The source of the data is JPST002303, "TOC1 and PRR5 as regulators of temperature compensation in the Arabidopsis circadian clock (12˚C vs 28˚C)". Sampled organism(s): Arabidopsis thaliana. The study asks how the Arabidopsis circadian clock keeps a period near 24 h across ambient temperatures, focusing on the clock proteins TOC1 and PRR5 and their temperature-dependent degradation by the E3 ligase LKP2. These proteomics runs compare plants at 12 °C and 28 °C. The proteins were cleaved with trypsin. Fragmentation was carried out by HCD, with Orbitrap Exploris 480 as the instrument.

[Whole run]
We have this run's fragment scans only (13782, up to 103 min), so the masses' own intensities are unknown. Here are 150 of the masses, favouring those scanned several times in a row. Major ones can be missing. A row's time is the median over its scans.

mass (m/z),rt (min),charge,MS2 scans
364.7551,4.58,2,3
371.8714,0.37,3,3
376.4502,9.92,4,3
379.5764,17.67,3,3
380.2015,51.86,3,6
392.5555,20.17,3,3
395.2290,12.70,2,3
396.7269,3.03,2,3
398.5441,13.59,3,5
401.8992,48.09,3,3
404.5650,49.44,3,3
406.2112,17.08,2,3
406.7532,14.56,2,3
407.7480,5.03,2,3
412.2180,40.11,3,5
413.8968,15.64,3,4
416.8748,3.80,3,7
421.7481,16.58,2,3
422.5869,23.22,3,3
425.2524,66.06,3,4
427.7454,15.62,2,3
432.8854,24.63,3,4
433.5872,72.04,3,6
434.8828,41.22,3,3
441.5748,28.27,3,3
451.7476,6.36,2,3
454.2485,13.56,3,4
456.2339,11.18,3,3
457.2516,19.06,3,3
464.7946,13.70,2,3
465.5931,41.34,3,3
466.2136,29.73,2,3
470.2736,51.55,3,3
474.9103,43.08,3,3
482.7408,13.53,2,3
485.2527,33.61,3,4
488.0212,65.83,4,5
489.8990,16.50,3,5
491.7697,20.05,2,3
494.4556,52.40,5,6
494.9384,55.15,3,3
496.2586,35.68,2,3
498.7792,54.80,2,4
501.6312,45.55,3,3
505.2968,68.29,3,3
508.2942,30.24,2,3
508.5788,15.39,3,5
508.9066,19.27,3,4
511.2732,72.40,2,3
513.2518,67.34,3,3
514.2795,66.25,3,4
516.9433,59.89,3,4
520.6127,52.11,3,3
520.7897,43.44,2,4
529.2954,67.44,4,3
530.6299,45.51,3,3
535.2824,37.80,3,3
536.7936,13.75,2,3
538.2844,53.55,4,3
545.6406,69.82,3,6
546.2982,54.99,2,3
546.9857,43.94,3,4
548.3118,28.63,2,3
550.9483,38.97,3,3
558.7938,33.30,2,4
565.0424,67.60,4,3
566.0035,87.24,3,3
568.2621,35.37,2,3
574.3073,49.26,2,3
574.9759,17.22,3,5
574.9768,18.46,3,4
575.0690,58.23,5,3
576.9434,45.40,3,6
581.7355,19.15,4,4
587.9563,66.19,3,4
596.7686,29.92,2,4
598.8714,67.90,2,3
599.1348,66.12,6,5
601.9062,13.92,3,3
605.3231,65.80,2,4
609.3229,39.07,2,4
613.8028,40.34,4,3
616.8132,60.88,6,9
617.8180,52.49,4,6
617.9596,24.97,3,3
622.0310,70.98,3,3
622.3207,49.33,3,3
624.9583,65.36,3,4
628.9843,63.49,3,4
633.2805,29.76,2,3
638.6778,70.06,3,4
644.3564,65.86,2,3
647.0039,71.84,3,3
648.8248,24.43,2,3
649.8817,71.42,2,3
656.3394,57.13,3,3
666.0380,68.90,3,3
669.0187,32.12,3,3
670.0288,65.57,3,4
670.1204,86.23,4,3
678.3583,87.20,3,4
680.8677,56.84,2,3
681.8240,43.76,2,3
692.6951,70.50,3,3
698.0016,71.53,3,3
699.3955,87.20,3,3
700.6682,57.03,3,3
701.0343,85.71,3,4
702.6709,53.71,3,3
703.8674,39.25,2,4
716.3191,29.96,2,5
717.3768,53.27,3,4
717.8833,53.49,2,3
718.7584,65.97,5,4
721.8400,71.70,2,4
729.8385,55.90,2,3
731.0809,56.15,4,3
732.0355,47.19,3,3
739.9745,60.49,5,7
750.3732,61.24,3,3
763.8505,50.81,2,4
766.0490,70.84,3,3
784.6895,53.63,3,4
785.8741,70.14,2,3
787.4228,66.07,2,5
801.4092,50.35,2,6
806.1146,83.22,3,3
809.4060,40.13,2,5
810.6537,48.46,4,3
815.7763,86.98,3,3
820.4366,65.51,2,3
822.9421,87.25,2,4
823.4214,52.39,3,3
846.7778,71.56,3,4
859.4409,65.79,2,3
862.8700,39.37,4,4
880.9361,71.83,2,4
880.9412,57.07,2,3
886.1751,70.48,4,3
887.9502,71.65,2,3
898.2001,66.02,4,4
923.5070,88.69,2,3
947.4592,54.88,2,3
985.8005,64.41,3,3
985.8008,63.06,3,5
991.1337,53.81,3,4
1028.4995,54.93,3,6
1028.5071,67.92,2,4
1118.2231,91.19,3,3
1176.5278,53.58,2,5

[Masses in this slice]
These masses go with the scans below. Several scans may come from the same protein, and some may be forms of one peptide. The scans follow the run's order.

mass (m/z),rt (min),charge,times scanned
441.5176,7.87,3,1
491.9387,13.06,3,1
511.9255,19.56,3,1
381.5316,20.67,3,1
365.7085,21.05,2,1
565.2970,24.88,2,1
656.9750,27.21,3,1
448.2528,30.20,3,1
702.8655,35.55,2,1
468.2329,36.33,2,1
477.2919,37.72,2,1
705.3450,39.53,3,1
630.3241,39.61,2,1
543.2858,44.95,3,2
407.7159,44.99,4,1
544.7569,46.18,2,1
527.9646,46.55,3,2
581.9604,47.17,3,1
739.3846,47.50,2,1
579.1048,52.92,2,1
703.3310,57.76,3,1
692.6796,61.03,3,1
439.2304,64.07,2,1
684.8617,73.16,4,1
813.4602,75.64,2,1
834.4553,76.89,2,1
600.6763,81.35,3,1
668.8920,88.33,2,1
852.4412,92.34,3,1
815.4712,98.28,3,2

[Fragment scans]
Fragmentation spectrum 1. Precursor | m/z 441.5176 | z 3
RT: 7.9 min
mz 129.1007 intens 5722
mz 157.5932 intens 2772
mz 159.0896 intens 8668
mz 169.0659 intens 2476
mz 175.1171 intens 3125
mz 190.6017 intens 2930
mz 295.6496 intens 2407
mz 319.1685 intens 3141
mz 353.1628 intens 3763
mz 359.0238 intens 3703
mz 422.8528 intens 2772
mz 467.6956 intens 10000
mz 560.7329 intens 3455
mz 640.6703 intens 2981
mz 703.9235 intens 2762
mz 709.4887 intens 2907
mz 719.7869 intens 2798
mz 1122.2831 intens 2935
Likeliest peptide: DSWGGDDDRGSR
Estimated probability: 0.99
Alternative assignments: nothing close
From: DEAD-box ATP-dependent RNA helicase 3, chloroplastic (RH3, Q8L7S8)
Fragment matches: 175.1171 y1, 319.1685 y3, 295.6496 y5++, 353.1628 y6++, 467.6956 y9++, 560.7329 y10++, 159.0896 immonium W

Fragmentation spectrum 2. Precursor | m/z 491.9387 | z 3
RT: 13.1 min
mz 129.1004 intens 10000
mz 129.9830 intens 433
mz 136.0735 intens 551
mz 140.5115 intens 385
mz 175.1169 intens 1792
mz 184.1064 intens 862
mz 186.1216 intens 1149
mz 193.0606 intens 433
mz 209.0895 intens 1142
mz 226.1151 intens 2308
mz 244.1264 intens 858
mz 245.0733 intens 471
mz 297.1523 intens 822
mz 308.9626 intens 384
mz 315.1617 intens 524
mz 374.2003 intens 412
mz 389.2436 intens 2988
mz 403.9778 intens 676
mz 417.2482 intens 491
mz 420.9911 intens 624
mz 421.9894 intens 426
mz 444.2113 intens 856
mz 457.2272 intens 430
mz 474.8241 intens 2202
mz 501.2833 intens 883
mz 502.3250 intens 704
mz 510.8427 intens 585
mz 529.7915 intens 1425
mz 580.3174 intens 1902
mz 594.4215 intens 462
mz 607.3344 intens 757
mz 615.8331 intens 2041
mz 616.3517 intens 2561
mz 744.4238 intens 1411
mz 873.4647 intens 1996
Likeliest peptide: DKATGKEQNITIR
Estimated probability: 0.99
Alternative assignments: nothing close
From: Heat shock 70 kDa protein 9, mitochondrial (HSP70-9, Q8GUM2)
Fragment matches: 175.1169 y1, 389.2436 y3, 502.3250 y4, 744.4238 y6, 873.4647 y7, 501.2833 y8++, 529.7915 y9++, 580.3174 y10++, 615.8331 y11++, 244.1264 b2, 315.1617 b3, 186.1216 y3-H2O++, 226.1151 b2-H2O, 297.1523 b3-H2O

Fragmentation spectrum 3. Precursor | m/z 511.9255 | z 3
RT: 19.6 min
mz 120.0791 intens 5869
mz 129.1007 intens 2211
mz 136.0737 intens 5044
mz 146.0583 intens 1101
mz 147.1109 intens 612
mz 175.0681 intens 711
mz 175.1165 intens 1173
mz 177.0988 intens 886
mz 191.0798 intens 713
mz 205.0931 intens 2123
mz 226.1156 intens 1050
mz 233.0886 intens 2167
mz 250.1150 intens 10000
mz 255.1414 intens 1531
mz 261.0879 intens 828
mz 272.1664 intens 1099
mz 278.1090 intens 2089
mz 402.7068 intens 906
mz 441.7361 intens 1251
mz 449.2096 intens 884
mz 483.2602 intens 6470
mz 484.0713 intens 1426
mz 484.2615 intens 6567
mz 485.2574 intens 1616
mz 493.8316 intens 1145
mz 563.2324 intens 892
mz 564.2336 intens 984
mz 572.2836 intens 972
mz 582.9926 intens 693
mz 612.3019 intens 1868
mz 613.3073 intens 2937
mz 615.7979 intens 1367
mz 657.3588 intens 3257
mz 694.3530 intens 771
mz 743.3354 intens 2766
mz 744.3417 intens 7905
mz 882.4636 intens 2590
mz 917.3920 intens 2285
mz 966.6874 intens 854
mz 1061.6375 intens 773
Likeliest peptide: FGVSSSSPQPQKER
Estimated probability: 0.99
Alternative assignments: nothing close
From: hypothetical protein (AT9943_LOCUS19267, A0A7G2FEX7)
Fragment matches: 175.1165 y1, 657.3588 y5, 882.4636 y7, 441.7361 y7++, 485.2574 y8++, 572.2836 y10++, 205.0931 b2, 615.7979 b12++, 177.0988 a2, 120.0791 immonium F

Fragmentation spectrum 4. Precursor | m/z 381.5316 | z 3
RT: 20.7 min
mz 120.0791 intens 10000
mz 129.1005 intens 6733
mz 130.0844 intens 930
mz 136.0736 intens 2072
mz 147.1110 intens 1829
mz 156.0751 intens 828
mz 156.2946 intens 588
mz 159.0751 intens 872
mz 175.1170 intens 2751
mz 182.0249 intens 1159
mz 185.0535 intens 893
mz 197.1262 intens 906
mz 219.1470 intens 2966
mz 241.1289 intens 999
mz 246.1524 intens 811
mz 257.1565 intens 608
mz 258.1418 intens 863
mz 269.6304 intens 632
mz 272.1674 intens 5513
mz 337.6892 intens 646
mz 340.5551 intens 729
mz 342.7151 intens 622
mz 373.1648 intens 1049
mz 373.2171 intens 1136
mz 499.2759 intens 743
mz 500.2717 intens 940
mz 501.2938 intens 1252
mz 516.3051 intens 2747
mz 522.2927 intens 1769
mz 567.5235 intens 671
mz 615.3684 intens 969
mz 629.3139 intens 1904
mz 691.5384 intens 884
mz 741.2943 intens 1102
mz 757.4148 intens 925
Likeliest peptide: unknown

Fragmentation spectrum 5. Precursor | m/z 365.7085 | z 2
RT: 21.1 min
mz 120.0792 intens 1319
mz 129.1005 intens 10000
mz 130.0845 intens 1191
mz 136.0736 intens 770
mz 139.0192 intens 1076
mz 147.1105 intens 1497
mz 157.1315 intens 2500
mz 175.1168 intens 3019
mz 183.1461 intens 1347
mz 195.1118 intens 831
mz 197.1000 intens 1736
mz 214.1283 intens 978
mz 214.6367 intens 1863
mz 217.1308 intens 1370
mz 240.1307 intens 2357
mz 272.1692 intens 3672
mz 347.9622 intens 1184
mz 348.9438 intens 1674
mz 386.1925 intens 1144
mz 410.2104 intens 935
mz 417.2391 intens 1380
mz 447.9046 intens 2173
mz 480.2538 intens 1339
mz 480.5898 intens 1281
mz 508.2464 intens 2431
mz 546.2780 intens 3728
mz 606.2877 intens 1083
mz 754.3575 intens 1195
Likeliest peptide: unidentified

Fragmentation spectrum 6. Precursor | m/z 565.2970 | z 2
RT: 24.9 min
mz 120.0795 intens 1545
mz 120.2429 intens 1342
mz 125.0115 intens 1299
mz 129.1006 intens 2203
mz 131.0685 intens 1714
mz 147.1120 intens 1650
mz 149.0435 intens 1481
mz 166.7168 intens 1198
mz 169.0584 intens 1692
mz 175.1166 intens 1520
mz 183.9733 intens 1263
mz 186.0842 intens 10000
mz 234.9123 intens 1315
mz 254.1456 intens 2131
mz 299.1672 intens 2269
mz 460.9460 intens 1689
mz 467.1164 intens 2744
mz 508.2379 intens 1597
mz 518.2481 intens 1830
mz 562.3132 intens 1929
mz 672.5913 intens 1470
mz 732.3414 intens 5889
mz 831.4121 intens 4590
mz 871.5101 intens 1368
Likeliest peptide: ANIVDVNQEK
Estimated probability: 0.99
Alternative assignments: nothing close
From: rRNA biogenesis protein RRP5 (RRP5, F4J8K6)
Fragment matches: 147.1120 y1, 518.2481 y4, 732.3414 y6, 831.4121 y7, 186.0842 b2, 299.1672 b3, 129.1006 y1-H2O, 169.0584 b2-NH3

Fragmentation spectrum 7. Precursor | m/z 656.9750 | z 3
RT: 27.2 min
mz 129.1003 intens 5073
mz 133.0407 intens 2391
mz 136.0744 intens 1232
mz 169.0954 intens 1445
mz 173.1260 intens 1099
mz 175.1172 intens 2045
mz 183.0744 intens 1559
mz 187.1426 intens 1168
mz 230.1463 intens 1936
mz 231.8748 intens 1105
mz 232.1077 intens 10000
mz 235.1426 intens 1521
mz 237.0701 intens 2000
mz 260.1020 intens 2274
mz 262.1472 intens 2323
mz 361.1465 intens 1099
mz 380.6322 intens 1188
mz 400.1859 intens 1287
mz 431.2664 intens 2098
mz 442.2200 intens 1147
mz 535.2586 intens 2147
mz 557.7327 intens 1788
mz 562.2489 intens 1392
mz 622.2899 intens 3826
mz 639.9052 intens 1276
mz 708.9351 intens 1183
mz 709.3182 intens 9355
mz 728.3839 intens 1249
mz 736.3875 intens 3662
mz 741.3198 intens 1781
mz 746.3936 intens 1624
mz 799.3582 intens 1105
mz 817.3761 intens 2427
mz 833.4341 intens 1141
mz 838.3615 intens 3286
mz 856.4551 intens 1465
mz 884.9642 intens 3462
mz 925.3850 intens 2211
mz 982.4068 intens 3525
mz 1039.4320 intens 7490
Likeliest peptide: C[Carbamidomethyl]VTKPGSSLGGSESSC[Carbamidomethyl]ISR
Estimated probability: 0.99
Alternative assignments: nothing close
From: Mitochondrial import inner membrane translocase subunit TIM13 (TIM13, Q9XH48)
Fragment matches: 175.1172 y1, 262.1472 y2, 535.2586 y4, 622.2899 y5, 709.3182 y6, 838.3615 y7, 925.3850 y8, 982.4068 y9, 1039.4320 y10, 260.1020 b2, 361.1465 b3, 817.3761 b8, 799.3582 b8-H2O, 400.1859 b8-H2O++, 133.0407 a1, 232.1077 a2, 230.1463 TK internal, 442.2200 PGSSL internal

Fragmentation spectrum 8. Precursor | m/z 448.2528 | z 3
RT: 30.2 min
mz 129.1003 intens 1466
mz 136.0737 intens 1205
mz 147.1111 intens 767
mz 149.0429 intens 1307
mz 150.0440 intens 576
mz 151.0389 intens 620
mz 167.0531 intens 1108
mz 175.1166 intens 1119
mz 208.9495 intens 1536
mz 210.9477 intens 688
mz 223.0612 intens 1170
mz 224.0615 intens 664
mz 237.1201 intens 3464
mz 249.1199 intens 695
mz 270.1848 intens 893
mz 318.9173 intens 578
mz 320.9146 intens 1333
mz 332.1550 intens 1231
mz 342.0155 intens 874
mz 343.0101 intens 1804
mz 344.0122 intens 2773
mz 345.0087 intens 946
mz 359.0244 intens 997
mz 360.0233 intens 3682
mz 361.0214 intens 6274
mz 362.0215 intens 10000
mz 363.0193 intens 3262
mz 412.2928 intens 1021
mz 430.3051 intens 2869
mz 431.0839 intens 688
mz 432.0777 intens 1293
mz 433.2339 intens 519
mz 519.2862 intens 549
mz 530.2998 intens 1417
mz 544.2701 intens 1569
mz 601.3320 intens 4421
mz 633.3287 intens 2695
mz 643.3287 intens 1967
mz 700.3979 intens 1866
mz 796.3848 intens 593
Likeliest peptide: KDATQVVANLQR
Estimated probability: 0.90
Alternative assignments: nothing close
From: Putative MO25-like protein At4g17270 (At4g17270, Q9M0M4) (or a close relative)
Fragment matches: 175.1166 y1, 530.2998 y4, 601.3320 y5, 700.3979 y6, 544.2701 b5, 643.3287 b6

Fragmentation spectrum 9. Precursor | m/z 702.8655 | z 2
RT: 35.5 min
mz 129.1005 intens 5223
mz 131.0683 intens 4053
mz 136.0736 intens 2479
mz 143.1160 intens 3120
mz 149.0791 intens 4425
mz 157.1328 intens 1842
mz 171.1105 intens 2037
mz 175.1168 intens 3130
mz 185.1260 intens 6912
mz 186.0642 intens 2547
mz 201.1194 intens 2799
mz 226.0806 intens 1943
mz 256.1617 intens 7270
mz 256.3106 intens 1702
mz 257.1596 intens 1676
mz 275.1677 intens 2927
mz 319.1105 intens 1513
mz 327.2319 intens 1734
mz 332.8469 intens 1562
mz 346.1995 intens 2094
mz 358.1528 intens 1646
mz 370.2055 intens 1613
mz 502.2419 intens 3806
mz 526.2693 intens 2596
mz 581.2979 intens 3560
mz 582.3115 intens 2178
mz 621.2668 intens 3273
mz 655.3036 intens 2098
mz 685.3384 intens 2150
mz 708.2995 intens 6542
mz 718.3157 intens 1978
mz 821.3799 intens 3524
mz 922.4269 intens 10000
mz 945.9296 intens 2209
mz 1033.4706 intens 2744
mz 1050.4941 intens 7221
Likeliest peptide: IAAVQTLSGTGAC[Carbamidomethyl]R
Estimated probability: 0.99
Alternative assignments: nothing close
From: Aspartate aminotransferase, mitochondrial (ASP1, P46643)
Fragment matches: 175.1168 y1, 621.2668 y6, 708.2995 y7, 821.3799 y8, 922.4269 y9, 1050.4941 y10, 185.1260 b2, 256.1617 b3, 157.1328 a2, 143.1160 AV-CO internal, 171.1105 AV internal, 201.1194 LS internal, 370.2055 AAVQ internal

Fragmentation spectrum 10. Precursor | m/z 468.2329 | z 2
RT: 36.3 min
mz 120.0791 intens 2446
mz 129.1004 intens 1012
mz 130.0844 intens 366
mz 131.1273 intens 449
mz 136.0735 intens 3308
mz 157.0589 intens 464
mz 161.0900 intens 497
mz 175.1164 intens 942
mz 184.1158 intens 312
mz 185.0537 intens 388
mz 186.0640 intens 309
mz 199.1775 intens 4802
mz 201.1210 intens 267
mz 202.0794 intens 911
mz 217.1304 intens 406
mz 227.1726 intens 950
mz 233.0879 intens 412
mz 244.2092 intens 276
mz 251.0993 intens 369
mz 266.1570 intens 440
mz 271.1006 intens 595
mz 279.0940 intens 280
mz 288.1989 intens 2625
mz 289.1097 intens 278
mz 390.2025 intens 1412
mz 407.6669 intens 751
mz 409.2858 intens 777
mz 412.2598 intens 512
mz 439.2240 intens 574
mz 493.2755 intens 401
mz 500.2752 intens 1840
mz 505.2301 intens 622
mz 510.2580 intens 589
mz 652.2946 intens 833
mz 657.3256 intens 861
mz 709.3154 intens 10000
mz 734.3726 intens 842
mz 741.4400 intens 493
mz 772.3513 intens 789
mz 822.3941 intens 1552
Likeliest peptide: SNSFPDLR
Estimated probability: 0.99
Alternative assignments: nothing close
From: Putative MO25-like protein At4g17270 (At4g17270, Q9M0M4)
Fragment matches: 175.1164 y1, 288.1989 y2, 500.2752 y4, 734.3726 y6, 202.0794 b2, 289.1097 b3, 185.0537 b2-NH3, 271.1006 b3-H2O, 120.0791 immonium F
Further peaks fit a co-eluting peptide: IIGFDNTR (2+), giving 227.1726 b2, 390.2025 y3, 505.2301 y4, 652.2946 y5, 709.3154 y6, 822.3941 y7

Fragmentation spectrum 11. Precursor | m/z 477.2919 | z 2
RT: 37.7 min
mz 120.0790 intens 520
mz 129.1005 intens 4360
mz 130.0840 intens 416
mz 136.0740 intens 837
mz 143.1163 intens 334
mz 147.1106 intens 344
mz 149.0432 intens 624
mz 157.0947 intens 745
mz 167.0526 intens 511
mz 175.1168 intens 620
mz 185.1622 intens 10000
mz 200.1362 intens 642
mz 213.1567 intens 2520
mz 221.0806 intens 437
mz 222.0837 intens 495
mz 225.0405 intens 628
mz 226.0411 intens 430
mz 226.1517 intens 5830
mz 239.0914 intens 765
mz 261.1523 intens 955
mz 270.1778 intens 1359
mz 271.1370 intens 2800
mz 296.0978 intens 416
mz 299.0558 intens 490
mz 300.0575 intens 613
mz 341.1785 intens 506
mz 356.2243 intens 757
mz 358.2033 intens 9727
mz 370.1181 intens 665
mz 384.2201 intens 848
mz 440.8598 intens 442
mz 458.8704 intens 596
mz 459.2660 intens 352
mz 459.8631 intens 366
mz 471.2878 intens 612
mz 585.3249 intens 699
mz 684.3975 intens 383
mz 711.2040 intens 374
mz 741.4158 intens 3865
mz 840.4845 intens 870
Likeliest peptide: IVGVNIPKN
Estimated probability: 0.99
Alternative assignments: nothing close
From: Large ribosomal subunit protein uL3c (RPL3A, Q9SKX4)
Fragment matches: 261.1523 y2, 358.2033 y3, 471.2878 y4, 585.3249 y5, 684.3975 y6, 741.4158 y7, 840.4845 y8, 213.1567 b2, 270.1778 b3, 341.1785 y3-NH3, 185.1622 a2, 129.1005 VG-CO internal, 157.0947 VG internal, 226.1517 PK internal, 271.1370 GVN internal, 384.2201 GVNI internal

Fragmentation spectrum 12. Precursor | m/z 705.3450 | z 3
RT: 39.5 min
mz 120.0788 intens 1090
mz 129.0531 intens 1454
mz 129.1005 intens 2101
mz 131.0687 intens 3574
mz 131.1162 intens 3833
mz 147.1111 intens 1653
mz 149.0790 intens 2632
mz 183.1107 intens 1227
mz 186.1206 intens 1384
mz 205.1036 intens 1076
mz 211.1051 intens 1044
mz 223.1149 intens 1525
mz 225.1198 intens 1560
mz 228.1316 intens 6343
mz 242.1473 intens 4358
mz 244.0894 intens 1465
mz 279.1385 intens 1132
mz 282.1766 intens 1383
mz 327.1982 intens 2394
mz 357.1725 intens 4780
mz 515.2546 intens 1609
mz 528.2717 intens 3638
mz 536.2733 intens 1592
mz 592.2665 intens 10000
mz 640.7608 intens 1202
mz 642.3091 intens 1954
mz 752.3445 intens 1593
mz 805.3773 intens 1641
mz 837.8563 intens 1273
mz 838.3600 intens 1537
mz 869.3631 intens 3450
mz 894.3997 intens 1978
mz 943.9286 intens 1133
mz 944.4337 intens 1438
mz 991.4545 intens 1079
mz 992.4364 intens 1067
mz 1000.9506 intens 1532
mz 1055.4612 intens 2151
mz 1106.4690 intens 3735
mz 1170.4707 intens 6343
Likeliest peptide: no confident match

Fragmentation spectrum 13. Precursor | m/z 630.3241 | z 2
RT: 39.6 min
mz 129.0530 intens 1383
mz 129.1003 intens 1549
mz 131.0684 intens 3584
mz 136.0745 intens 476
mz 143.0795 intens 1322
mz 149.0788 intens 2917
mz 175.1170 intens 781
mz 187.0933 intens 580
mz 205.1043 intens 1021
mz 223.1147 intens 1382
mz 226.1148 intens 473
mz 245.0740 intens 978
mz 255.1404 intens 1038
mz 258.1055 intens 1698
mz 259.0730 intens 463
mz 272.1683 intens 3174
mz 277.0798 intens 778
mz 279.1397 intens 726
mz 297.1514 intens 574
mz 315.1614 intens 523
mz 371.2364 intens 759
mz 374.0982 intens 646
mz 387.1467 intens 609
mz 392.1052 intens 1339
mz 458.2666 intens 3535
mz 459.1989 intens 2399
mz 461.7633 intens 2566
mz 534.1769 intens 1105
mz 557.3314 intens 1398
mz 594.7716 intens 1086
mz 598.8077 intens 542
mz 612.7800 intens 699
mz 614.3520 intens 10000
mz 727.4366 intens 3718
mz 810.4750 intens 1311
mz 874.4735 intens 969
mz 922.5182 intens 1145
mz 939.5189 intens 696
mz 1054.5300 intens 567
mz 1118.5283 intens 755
Likeliest peptide: unidentified

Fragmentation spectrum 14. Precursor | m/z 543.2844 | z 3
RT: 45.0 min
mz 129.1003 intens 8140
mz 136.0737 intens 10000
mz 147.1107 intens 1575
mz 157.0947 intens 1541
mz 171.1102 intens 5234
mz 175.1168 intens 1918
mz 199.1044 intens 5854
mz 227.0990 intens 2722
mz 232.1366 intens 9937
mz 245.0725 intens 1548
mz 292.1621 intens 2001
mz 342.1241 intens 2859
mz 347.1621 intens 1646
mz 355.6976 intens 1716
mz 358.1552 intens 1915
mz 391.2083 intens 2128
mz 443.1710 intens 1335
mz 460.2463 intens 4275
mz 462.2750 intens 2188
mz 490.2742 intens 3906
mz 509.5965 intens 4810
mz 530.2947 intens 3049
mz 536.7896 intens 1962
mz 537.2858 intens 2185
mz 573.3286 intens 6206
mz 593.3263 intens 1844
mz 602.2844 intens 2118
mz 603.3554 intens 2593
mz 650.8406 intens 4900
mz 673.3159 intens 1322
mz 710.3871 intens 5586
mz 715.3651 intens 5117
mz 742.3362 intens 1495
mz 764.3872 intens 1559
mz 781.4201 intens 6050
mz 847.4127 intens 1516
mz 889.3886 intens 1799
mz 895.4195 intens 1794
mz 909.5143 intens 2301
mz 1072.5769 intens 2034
Likeliest peptide: TPEDIYKAHLLDGR
Estimated probability: 0.99
Alternative assignments: nothing close
From: 26S proteasome non-ATPase regulatory subunit 2 homolog A (RPN1A, Q9SIV2) (or a close relative)
Fragment matches: 175.1168 y1, 232.1366 y2, 347.1621 y3, 460.2463 y4, 573.3286 y5, 710.3871 y6, 355.6976 y6++, 781.4201 y7, 909.5143 y8, 1072.5769 y9, 536.7896 y9++, 593.3263 y10++, 650.8406 y11++, 715.3651 y12++, 509.5965 y13+++, 199.1044 b2, 443.1710 b4, 847.4127 b7, 764.3872 y7-NH3, 171.1102 a2, 227.0990 PE internal, 245.0725 ED internal, 292.1621 YK internal, 342.1241 PED internal, 358.1552 EDI internal, 136.0737 immonium Y

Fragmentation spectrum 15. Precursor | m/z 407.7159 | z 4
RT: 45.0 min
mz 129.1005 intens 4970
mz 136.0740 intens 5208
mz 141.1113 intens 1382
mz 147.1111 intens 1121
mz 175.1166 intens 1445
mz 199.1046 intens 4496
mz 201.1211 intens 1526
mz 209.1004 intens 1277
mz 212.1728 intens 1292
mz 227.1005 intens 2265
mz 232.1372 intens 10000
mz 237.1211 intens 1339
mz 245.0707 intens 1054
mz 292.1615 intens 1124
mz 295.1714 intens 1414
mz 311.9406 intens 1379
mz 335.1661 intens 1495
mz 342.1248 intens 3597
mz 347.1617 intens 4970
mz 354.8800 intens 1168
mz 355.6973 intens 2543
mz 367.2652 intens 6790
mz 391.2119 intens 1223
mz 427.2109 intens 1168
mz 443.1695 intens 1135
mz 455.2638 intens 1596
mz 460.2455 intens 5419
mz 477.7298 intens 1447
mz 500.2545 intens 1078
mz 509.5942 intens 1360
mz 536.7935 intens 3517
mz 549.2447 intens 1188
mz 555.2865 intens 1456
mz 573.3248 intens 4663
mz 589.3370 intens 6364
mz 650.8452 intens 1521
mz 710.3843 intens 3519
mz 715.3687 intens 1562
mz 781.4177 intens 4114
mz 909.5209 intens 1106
Same neutral mass as scan 14, at another charge and at about the same time. The peaks in common include scan 14's y6, y6++, y7, y8, y9++, y11++, y12++ and y13+++.
Likeliest peptide: TPEDIYKAHLLDGR
Estimated probability: 0.99
Alternative assignments: nothing close
From: 26S proteasome non-ATPase regulatory subunit 2 homolog A (RPN1A, Q9SIV2) (or a close relative)
Fragment matches: 175.1166 y1, 232.1372 y2, 347.1617 y3, 460.2455 y4, 573.3248 y5, 710.3843 y6, 355.6973 y6++, 781.4177 y7, 391.2119 y7++, 909.5209 y8, 455.2638 y8++, 536.7935 y9++, 650.8452 y11++, 715.3687 y12++, 509.5942 y13+++, 199.1046 b2, 443.1695 b4, 209.1004 AH internal, 227.1005 PE internal, 292.1615 YK internal, 342.1248 PED internal, 500.2545 YKAH internal, 136.0740 immonium Y

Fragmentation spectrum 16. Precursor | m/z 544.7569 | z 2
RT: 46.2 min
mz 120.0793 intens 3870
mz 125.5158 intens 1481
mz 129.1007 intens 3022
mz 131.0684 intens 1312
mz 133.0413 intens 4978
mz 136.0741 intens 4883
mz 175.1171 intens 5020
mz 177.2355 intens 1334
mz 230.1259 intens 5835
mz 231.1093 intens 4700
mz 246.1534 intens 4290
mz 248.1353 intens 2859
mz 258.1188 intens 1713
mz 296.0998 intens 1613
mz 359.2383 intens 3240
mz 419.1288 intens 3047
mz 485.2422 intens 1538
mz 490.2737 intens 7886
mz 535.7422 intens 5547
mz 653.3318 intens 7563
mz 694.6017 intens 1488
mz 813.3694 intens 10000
Likeliest peptide: QFC[Carbamidomethyl]YMIAR
Estimated probability: 0.99
Alternative assignments: nothing close
From: 26S proteasome non-ATPase regulatory subunit 2 homolog A (RPN1A, Q9SIV2) (or a close relative)
Fragment matches: 175.1171 y1, 246.1534 y2, 359.2383 y3, 490.2737 y4, 653.3318 y5, 813.3694 y6, 258.1188 b2-H2O, 419.1288 b3-NH3, 248.1353 a2, 535.7422 precursor-H2O++, 120.0793 immonium F, 133.0413 immonium C(cam), 136.0741 immonium Y

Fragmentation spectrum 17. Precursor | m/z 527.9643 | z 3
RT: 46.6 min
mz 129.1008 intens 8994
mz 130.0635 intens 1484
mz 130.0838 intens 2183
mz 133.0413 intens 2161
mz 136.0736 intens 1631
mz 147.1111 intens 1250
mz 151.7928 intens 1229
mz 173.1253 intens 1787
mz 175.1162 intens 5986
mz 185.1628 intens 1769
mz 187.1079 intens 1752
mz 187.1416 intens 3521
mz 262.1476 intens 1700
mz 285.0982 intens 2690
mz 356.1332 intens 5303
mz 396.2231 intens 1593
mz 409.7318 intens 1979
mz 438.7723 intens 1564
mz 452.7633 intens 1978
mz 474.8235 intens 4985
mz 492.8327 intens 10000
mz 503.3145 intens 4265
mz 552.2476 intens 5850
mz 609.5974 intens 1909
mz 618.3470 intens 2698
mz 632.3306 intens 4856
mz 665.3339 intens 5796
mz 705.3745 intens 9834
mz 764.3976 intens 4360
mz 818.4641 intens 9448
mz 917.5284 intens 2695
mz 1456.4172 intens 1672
Likeliest peptide: M[Oxidation]HAPVLVLSDSLKR
Estimated probability: 0.90
Alternative assignments: nothing close
From: T-complex protein 1 subunit gamma (CCT3, Q84WV1)
Fragment matches: 175.1162 y1, 618.3470 y5, 705.3745 y6, 818.4641 y7, 409.7318 y7++, 917.5284 y8, 285.0982 b2, 356.1332 b3, 552.2476 b5, 665.3339 b6, 764.3976 b7

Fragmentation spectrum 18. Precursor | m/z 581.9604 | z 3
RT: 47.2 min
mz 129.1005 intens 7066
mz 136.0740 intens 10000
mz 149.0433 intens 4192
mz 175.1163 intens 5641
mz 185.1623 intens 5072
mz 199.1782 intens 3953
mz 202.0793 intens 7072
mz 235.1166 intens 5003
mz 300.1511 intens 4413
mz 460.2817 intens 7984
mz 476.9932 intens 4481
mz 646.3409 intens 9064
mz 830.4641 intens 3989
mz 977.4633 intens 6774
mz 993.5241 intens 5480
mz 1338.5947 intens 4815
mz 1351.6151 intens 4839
Likeliest peptide: SNESPHVYAIADTAIR
Estimated probability: 0.90
Alternative assignments: nothing close
From: Myosin-1 (VIII-1, Q9LHE9) (or a close relative)
Fragment matches: 175.1163 y1, 460.2817 y4, 646.3409 y6, 830.4641 y8, 993.5241 y9, 202.0793 b2, 235.1166 PH internal, 300.1511 IAD internal, 136.0740 immonium Y

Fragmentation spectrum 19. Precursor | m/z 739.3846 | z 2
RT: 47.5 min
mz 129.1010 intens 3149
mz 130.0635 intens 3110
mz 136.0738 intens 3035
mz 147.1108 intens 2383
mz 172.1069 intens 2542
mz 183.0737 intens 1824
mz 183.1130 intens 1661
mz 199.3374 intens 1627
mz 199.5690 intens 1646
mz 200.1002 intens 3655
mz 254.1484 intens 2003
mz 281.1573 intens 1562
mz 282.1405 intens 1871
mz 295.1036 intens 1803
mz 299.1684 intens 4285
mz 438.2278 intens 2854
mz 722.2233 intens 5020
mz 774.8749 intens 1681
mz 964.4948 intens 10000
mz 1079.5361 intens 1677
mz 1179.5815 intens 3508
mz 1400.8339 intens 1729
Likeliest peptide: QAVTNPTNTIFGSK
Estimated probability: 0.90
Alternative assignments: nothing close
From: Heat shock 70 kDa protein 9, mitochondrial (HSP70-9, Q8GUM2)
Fragment matches: 147.1108 y1, 438.2278 y4, 964.4948 y9, 1179.5815 y11, 200.1002 b2, 299.1684 b3, 129.1010 y1-H2O, 183.0737 b2-NH3, 281.1573 b3-H2O, 282.1405 b3-NH3, 172.1069 a2

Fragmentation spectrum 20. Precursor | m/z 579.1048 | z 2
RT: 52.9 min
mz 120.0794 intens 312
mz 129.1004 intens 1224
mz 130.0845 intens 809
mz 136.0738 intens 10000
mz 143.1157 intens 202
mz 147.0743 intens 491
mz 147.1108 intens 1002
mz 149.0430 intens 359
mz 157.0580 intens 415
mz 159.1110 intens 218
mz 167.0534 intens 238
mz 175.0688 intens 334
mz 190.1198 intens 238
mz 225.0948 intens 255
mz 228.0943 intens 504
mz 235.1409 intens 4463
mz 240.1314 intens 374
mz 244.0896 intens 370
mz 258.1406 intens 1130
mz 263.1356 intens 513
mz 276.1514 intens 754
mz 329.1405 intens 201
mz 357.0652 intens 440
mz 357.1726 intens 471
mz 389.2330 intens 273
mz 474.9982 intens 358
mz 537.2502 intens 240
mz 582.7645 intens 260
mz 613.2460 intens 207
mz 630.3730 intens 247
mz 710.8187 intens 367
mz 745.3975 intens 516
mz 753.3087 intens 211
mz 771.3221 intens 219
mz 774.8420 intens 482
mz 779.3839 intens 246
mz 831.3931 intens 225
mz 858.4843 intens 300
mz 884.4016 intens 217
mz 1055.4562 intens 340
Likeliest peptide: unidentified

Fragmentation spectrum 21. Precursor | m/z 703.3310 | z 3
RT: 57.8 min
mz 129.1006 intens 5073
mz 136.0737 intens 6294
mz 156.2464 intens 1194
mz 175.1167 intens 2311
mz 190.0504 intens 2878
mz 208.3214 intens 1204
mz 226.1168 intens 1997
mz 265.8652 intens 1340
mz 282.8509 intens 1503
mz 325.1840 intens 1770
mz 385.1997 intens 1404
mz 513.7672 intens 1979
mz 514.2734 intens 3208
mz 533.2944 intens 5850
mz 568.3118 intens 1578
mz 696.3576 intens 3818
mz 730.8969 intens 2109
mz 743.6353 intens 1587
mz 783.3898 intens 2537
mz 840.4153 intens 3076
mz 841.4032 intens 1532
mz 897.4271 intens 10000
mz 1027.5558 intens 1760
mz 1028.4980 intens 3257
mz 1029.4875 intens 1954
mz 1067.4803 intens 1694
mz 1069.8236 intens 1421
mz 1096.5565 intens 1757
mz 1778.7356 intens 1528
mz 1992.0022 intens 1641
Likeliest peptide: YKDGVLMASDMGGSYGSTLR
Estimated probability: 0.90
Alternative assignments: nothing close
From: Proteasome subunit beta type-4 (PBG1, Q7DLR9)
Fragment matches: 175.1167 y1, 533.2944 y5, 696.3576 y6, 783.3898 y7, 840.4153 y8, 897.4271 y9, 136.0737 immonium Y

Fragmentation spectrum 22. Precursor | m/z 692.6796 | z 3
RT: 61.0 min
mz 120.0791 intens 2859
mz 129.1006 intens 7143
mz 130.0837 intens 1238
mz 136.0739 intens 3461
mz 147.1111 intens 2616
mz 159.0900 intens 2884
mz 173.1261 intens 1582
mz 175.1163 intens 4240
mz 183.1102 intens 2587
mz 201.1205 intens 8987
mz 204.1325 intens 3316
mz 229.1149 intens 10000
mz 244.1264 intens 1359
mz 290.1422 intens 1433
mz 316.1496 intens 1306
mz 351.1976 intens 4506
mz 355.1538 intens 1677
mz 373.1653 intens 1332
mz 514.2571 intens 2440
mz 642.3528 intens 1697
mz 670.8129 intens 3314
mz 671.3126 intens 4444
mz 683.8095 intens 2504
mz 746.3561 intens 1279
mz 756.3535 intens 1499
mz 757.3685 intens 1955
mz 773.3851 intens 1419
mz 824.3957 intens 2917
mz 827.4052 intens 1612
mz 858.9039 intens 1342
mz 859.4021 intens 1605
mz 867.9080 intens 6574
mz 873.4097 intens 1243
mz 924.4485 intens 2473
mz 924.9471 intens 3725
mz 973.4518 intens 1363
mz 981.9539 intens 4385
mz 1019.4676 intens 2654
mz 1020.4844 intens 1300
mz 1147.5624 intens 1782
Likeliest peptide: IDISGVNTEKFDDKYFGK
Estimated probability: 0.99
Alternative assignments: nothing close
From: Large ribosomal subunit protein eL6z (RPL6A, Q9FZ76)
Fragment matches: 147.1111 y1, 204.1325 y2, 351.1976 y3, 514.2571 y4, 642.3528 y5, 1019.4676 y8, 1147.5624 y9, 746.3561 y12++, 824.3957 y14++, 867.9080 y15++, 924.4485 y16++, 981.9539 y17++, 229.1149 b2, 129.1006 y1-H2O, 130.0837 y1-NH3, 858.9039 y15-H2O++, 859.4021 y15-NH3++, 973.4518 y17-NH3++, 201.1205 a2, 244.1264 DK internal, 373.1653 DISG internal, 120.0791 immonium F, 136.0739 immonium Y, 924.9471 y16++ isotope

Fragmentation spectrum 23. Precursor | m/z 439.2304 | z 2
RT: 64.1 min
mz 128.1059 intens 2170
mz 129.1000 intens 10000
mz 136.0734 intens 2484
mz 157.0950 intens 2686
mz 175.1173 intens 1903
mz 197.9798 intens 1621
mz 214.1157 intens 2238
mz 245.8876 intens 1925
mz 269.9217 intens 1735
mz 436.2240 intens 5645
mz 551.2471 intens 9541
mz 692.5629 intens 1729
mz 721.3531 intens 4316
Likeliest peptide: VGGLFDNR
Estimated probability: 0.95
Alternative assignments: nothing close
From: Protein EMBRYONIC FLOWER 1 (EMF1, Q9LYD9)
Fragment matches: 175.1173 y1, 551.2471 y4, 721.3531 y6, 157.0950 b2, 214.1157 b3, 129.1000 a2

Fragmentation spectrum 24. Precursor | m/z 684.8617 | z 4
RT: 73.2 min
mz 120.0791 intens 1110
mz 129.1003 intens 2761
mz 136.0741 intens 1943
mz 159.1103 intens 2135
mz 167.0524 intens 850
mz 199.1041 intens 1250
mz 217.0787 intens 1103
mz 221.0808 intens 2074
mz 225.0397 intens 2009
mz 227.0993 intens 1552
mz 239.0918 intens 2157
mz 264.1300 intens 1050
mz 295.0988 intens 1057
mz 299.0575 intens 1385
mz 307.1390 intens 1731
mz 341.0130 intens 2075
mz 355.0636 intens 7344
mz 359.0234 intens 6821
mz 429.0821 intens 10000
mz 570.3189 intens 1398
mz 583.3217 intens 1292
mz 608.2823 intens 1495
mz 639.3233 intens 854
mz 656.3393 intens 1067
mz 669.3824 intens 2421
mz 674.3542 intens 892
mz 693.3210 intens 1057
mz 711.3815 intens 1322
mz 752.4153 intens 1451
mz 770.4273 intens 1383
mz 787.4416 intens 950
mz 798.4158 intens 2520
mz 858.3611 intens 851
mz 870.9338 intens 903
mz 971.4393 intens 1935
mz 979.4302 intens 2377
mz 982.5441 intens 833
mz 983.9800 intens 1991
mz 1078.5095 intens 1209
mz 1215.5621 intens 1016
Likeliest peptide: SGKPVTVTPEEGILIHVSQASLGEC[Carbamidomethyl]K
Estimated probability: 0.90
Alternative assignments: nothing close
From: Histone deacetylase HDT1 (HDT1, Q9FVE6)
Fragment matches: 307.1390 y2, 693.3210 y6, 979.4302 y9, 1078.5095 y10, 1215.5621 y11, 608.2823 y11++, 870.9338 y16++, 983.9800 y18++, 656.3393 y18+++, 570.3189 b6, 669.3824 b7, 770.4273 b8, 129.1003 y1-H2O, 752.4153 b8-H2O, 639.3233 b13-H2O++

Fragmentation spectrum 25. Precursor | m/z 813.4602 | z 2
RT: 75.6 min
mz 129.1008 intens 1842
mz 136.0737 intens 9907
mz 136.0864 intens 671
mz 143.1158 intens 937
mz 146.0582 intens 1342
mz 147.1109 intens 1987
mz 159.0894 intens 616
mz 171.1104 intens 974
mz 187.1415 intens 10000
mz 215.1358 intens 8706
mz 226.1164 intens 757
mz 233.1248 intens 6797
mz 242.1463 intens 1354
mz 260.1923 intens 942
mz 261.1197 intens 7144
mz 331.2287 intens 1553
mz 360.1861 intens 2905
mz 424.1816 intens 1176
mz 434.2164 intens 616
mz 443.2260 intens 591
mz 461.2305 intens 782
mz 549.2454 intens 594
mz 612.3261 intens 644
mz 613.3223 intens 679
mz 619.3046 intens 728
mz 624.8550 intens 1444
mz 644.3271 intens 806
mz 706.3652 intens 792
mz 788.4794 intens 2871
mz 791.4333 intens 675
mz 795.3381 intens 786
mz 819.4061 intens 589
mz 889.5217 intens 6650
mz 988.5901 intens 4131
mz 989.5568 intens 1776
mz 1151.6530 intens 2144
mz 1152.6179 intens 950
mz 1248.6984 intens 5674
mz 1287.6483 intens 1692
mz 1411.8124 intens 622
Likeliest peptide: TLYPYVTGTSIVAIK
Estimated probability: 0.99
Alternative assignments: nothing close
From: Proteasome subunit beta type-4 (PBG1, Q7DLR9)
Fragment matches: 147.1109 y1, 260.1923 y2, 331.2287 y3, 788.4794 y8, 889.5217 y9, 988.5901 y10, 1151.6530 y11, 1248.6984 y12, 624.8550 y12++, 215.1358 b2, 129.1008 y1-H2O, 360.1861 b3-H2O, 187.1415 a2, 143.1158 VA-CO internal, 171.1104 VA internal, 233.1248 YP-CO internal, 261.1197 YP internal, 424.1816 YPY internal, 461.2305 PYVT internal, 136.0737 immonium Y

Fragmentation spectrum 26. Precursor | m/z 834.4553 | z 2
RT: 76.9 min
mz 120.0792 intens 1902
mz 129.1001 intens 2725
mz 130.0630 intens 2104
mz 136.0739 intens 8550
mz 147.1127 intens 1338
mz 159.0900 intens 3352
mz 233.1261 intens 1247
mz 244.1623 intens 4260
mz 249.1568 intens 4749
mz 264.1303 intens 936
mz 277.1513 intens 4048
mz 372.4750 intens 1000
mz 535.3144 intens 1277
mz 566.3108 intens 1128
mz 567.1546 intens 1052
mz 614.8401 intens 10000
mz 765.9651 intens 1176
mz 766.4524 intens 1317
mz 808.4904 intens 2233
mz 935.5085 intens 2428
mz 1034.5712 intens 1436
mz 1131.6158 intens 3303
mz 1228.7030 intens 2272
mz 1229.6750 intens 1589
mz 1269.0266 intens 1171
Likeliest peptide: LYYPPVAAVSISYPK
Estimated probability: 0.90
Alternative assignments: nothing close
From: Protoporphyrinogen oxidase 1, chloroplastic (PPOX1, P55826)
Fragment matches: 147.1127 y1, 244.1623 y2, 935.5085 y9, 1034.5712 y10, 1131.6158 y11, 566.3108 y11++, 1228.7030 y12, 614.8401 y12++, 277.1513 b2, 129.1001 y1-H2O, 249.1568 a2, 535.3144 PPVAAV internal, 136.0739 immonium Y

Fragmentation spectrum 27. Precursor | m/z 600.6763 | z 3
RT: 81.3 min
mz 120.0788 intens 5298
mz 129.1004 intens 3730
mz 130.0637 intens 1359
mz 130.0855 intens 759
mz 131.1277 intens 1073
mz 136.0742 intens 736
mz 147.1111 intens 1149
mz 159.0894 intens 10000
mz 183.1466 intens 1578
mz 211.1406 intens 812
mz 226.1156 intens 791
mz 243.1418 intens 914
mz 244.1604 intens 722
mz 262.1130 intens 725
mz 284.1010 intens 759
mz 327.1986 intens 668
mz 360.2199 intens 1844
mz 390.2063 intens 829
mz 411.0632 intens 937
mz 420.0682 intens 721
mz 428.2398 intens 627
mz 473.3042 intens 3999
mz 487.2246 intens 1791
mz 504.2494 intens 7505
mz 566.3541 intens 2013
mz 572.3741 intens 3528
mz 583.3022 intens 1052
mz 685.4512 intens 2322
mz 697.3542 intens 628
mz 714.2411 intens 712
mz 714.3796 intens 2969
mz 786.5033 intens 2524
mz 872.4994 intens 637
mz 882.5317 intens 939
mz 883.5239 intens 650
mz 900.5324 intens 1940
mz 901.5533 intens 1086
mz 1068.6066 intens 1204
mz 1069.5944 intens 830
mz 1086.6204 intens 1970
Likeliest peptide: NKFNPLWNTLVLGGVK
Estimated probability: 0.99
Alternative assignments: nothing close
From: Proteasome subunit beta type-4 (PBG1, Q7DLR9)
Fragment matches: 147.1111 y1, 360.2199 y4, 473.3042 y5, 572.3741 y6, 685.4512 y7, 786.5033 y8, 900.5324 y9, 1086.6204 y10, 243.1418 b2, 390.2063 b3, 504.2494 b4, 714.3796 b6, 129.1004 y1-H2O, 130.0855 y1-NH3, 882.5317 y9-H2O, 883.5239 y9-NH3, 1068.6066 y10-H2O, 1069.5944 y10-NH3, 226.1156 b2-NH3, 487.2246 b4-NH3, 697.3542 b6-NH3, 183.1466 PL-CO internal, 211.1406 PL internal, 262.1130 FN internal, 327.1986 VLGG internal, 120.0788 immonium F, 159.0894 immonium W

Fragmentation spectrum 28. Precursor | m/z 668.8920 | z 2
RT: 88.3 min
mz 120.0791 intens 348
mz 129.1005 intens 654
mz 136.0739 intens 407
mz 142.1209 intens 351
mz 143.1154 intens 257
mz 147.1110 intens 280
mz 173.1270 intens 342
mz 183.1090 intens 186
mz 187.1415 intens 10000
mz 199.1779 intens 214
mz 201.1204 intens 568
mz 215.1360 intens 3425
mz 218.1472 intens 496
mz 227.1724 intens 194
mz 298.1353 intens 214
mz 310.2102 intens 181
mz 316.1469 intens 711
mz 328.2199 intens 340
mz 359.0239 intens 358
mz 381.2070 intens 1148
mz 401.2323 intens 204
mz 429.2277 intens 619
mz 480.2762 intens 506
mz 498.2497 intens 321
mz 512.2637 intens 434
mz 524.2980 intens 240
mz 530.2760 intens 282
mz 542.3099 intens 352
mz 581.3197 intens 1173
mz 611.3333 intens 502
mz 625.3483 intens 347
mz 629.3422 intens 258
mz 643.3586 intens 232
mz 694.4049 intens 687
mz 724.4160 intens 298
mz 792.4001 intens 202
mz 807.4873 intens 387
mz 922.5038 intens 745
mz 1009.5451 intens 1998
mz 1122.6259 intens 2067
Likeliest peptide: TILSDLITVYAK
Estimated probability: 0.99
Alternative assignments: nothing close
From: DEAD-box ATP-dependent RNA helicase 3, chloroplastic (RH3, Q8L7S8)
Fragment matches: 147.1110 y1, 218.1472 y2, 381.2070 y3, 480.2762 y4, 581.3197 y5, 694.4049 y6, 807.4873 y7, 1009.5451 y9, 1122.6259 y10, 215.1360 b2, 328.2199 b3, 530.2760 b5, 643.3586 b6, 129.1005 y1-H2O, 201.1204 y2-NH3, 310.2102 b3-H2O, 512.2637 b5-H2O, 625.3483 b6-H2O, 187.1415 a2, 199.1779 IL-CO internal, 227.1724 IL internal, 298.1353 LSD-H2O internal, 316.1469 LSD internal, 429.2277 ILSD internal, 136.0739 immonium Y

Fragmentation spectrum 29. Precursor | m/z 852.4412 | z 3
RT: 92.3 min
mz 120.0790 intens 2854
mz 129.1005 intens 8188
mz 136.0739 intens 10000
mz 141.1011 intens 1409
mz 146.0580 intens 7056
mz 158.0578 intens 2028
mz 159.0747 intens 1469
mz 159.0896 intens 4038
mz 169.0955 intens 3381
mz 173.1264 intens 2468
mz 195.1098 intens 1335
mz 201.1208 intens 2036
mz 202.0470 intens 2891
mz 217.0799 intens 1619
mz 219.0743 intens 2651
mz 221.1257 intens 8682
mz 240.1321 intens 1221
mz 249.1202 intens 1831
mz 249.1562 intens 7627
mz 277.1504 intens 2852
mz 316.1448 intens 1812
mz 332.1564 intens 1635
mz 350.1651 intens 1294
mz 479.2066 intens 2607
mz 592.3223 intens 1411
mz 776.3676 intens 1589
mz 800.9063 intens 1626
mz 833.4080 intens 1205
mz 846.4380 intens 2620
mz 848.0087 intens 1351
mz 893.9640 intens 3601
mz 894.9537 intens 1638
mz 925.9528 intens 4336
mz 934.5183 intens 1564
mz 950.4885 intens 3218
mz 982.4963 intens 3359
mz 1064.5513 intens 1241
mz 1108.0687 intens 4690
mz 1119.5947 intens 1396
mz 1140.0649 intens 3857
Likeliest peptide: YLSDILSVLALTM[Oxidation]SADGERESLR
Estimated probability: 0.90
Alternative assignments: nothing close
From: 26S proteasome non-ATPase regulatory subunit 2 homolog A (RPN1A, Q9SIV2)
Fragment matches: 846.4380 y7, 776.3676 y14++, 925.9528 y17++, 982.4963 y18++, 1140.0649 y21++, 277.1504 b2, 479.2066 b4, 1108.0687 y21-CH4SO++, 249.1562 a2, 316.1448 LSD internal, 136.0739 immonium Y

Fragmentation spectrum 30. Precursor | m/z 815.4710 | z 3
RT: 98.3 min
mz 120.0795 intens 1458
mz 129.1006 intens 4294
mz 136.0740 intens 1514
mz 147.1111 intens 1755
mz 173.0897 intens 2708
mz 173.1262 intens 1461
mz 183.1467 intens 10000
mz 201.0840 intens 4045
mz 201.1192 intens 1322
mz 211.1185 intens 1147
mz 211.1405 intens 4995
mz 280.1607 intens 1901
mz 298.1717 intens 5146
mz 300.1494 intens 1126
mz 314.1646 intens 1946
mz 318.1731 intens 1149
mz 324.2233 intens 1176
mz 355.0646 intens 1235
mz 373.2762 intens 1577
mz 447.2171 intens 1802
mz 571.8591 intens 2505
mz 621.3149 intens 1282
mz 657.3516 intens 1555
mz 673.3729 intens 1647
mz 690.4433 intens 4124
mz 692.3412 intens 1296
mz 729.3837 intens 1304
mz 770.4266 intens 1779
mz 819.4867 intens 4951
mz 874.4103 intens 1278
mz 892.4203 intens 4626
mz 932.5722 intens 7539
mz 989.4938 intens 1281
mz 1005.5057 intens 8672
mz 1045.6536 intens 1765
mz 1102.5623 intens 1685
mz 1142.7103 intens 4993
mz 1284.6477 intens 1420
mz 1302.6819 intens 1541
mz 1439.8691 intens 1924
Likeliest peptide: AELATDKYIPLSPILEGFIILK
Estimated probability: 0.99
Alternative assignments: nothing close
From: 26S proteasome non-ATPase regulatory subunit 2 homolog A (RPN1A, Q9SIV2)
Fragment matches: 147.1111 y1, 373.2762 y3, 690.4433 y6, 819.4867 y7, 932.5722 y8, 1045.6536 y9, 1142.7103 y10, 571.8591 y10++, 1439.8691 y13, 201.0840 b2, 314.1646 b3, 892.4203 b8, 1005.5057 b9, 1102.5623 b10, 1302.6819 b12, 129.1006 y1-H2O, 874.4103 b8-H2O, 1284.6477 b12-H2O, 173.0897 a2, 173.1262 LS-CO internal, 183.1467 IP-CO internal, 201.1192 LS internal, 211.1405 IP internal, 280.1607 PLS-H2O internal, 298.1717 PLS internal, 300.1494 LEG internal, 324.2233 IPL internal, 447.2171 LEGF internal, 657.3516 PILEGF internal, 120.0795 immonium F, 136.0740 immonium Y

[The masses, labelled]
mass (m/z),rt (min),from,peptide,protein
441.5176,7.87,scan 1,DSWGGDDDRGSR,RH3
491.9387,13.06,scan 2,DKATGKEQNITIR,HSP70-9
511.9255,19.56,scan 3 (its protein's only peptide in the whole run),FGVSSSSPQPQKER,hypothetical protein (A0A7G2FEX7) (rests on one peptide)
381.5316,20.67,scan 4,no label,-
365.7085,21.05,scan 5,no label,-
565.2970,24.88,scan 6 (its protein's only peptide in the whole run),ANIVDVNQEK,RRP5 (rests on one peptide)
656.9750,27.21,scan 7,C[Carbamidomethyl]VTKPGSSLGGSESSC[Carbamidomethyl]ISR,TIM13
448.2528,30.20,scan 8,KDATQVVANLQR,At4g17270 (or a close relative)
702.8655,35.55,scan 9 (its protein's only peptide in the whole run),IAAVQTLSGTGAC[Carbamidomethyl]R,ASP1 (rests on one peptide)
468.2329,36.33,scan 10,SNSFPDLR,At4g17270
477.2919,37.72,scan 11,IVGVNIPKN,RPL3A
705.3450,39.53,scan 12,no label,-
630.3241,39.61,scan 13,no label,-
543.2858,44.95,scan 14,TPEDIYKAHLLDGR,RPN1A (or a close relative)
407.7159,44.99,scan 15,TPEDIYKAHLLDGR,RPN1A (or a close relative)
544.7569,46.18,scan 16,QFC[Carbamidomethyl]YMIAR,RPN1A (or a close relative)
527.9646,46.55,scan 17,M[Oxidation]HAPVLVLSDSLKR,CCT3
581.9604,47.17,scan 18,SNESPHVYAIADTAIR,VIII-1 (or a close relative)
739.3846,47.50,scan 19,QAVTNPTNTIFGSK,HSP70-9
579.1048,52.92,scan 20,no label,-
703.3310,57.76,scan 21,YKDGVLMASDMGGSYGSTLR,PBG1
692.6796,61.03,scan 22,IDISGVNTEKFDDKYFGK,RPL6A
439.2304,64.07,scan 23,VGGLFDNR,EMF1
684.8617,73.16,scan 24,SGKPVTVTPEEGILIHVSQASLGEC[Carbamidomethyl]K,HDT1
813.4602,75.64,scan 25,TLYPYVTGTSIVAIK,PBG1
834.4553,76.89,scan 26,LYYPPVAAVSISYPK,PPOX1
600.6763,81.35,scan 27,NKFNPLWNTLVLGGVK,PBG1
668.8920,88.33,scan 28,TILSDLITVYAK,RH3
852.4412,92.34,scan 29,YLSDILSVLALTM[Oxidation]SADGERESLR,RPN1A
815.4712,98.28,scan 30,AELATDKYIPLSPILEGFIILK,RPN1A

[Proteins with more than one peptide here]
- Scans 1 and 28: 2 peptides of DEAD-box ATP-dependent RNA helicase 3, chloroplastic (RH3, Q8L7S8). These scans cover residues 339-350 and 672-683 of its 748 residues.
- Scans 2 and 19: 2 peptides of Heat shock 70 kDa protein 9, mitochondrial (HSP70-9, Q8GUM2). These scans cover residues 107-120 and 534-546 of its 682 residues.
- Scans 8 and 10: 2 peptides of Putative MO25-like protein At4g17270 (At4g17270, Q9M0M4). These scans cover residues 29-36 and 100-111 of its 343 residues. 1 of the peptides could also come from a close relative.
- Scans 14, 15, 16, 29 and 30: 4 peptides of 26S proteasome non-ATPase regulatory subunit 2 homolog A (RPN1A, Q9SIV2). These scans cover residues 115-137, 288-295, 343-356 and 862-883 of its 891 residues. 2 of the peptides could also come from a close relative.
- Scans 21, 25 and 27: 3 peptides of Proteasome subunit beta type-4 (PBG1, Q7DLR9). These scans cover residues 24-58 and 124-139 of its 246 residues.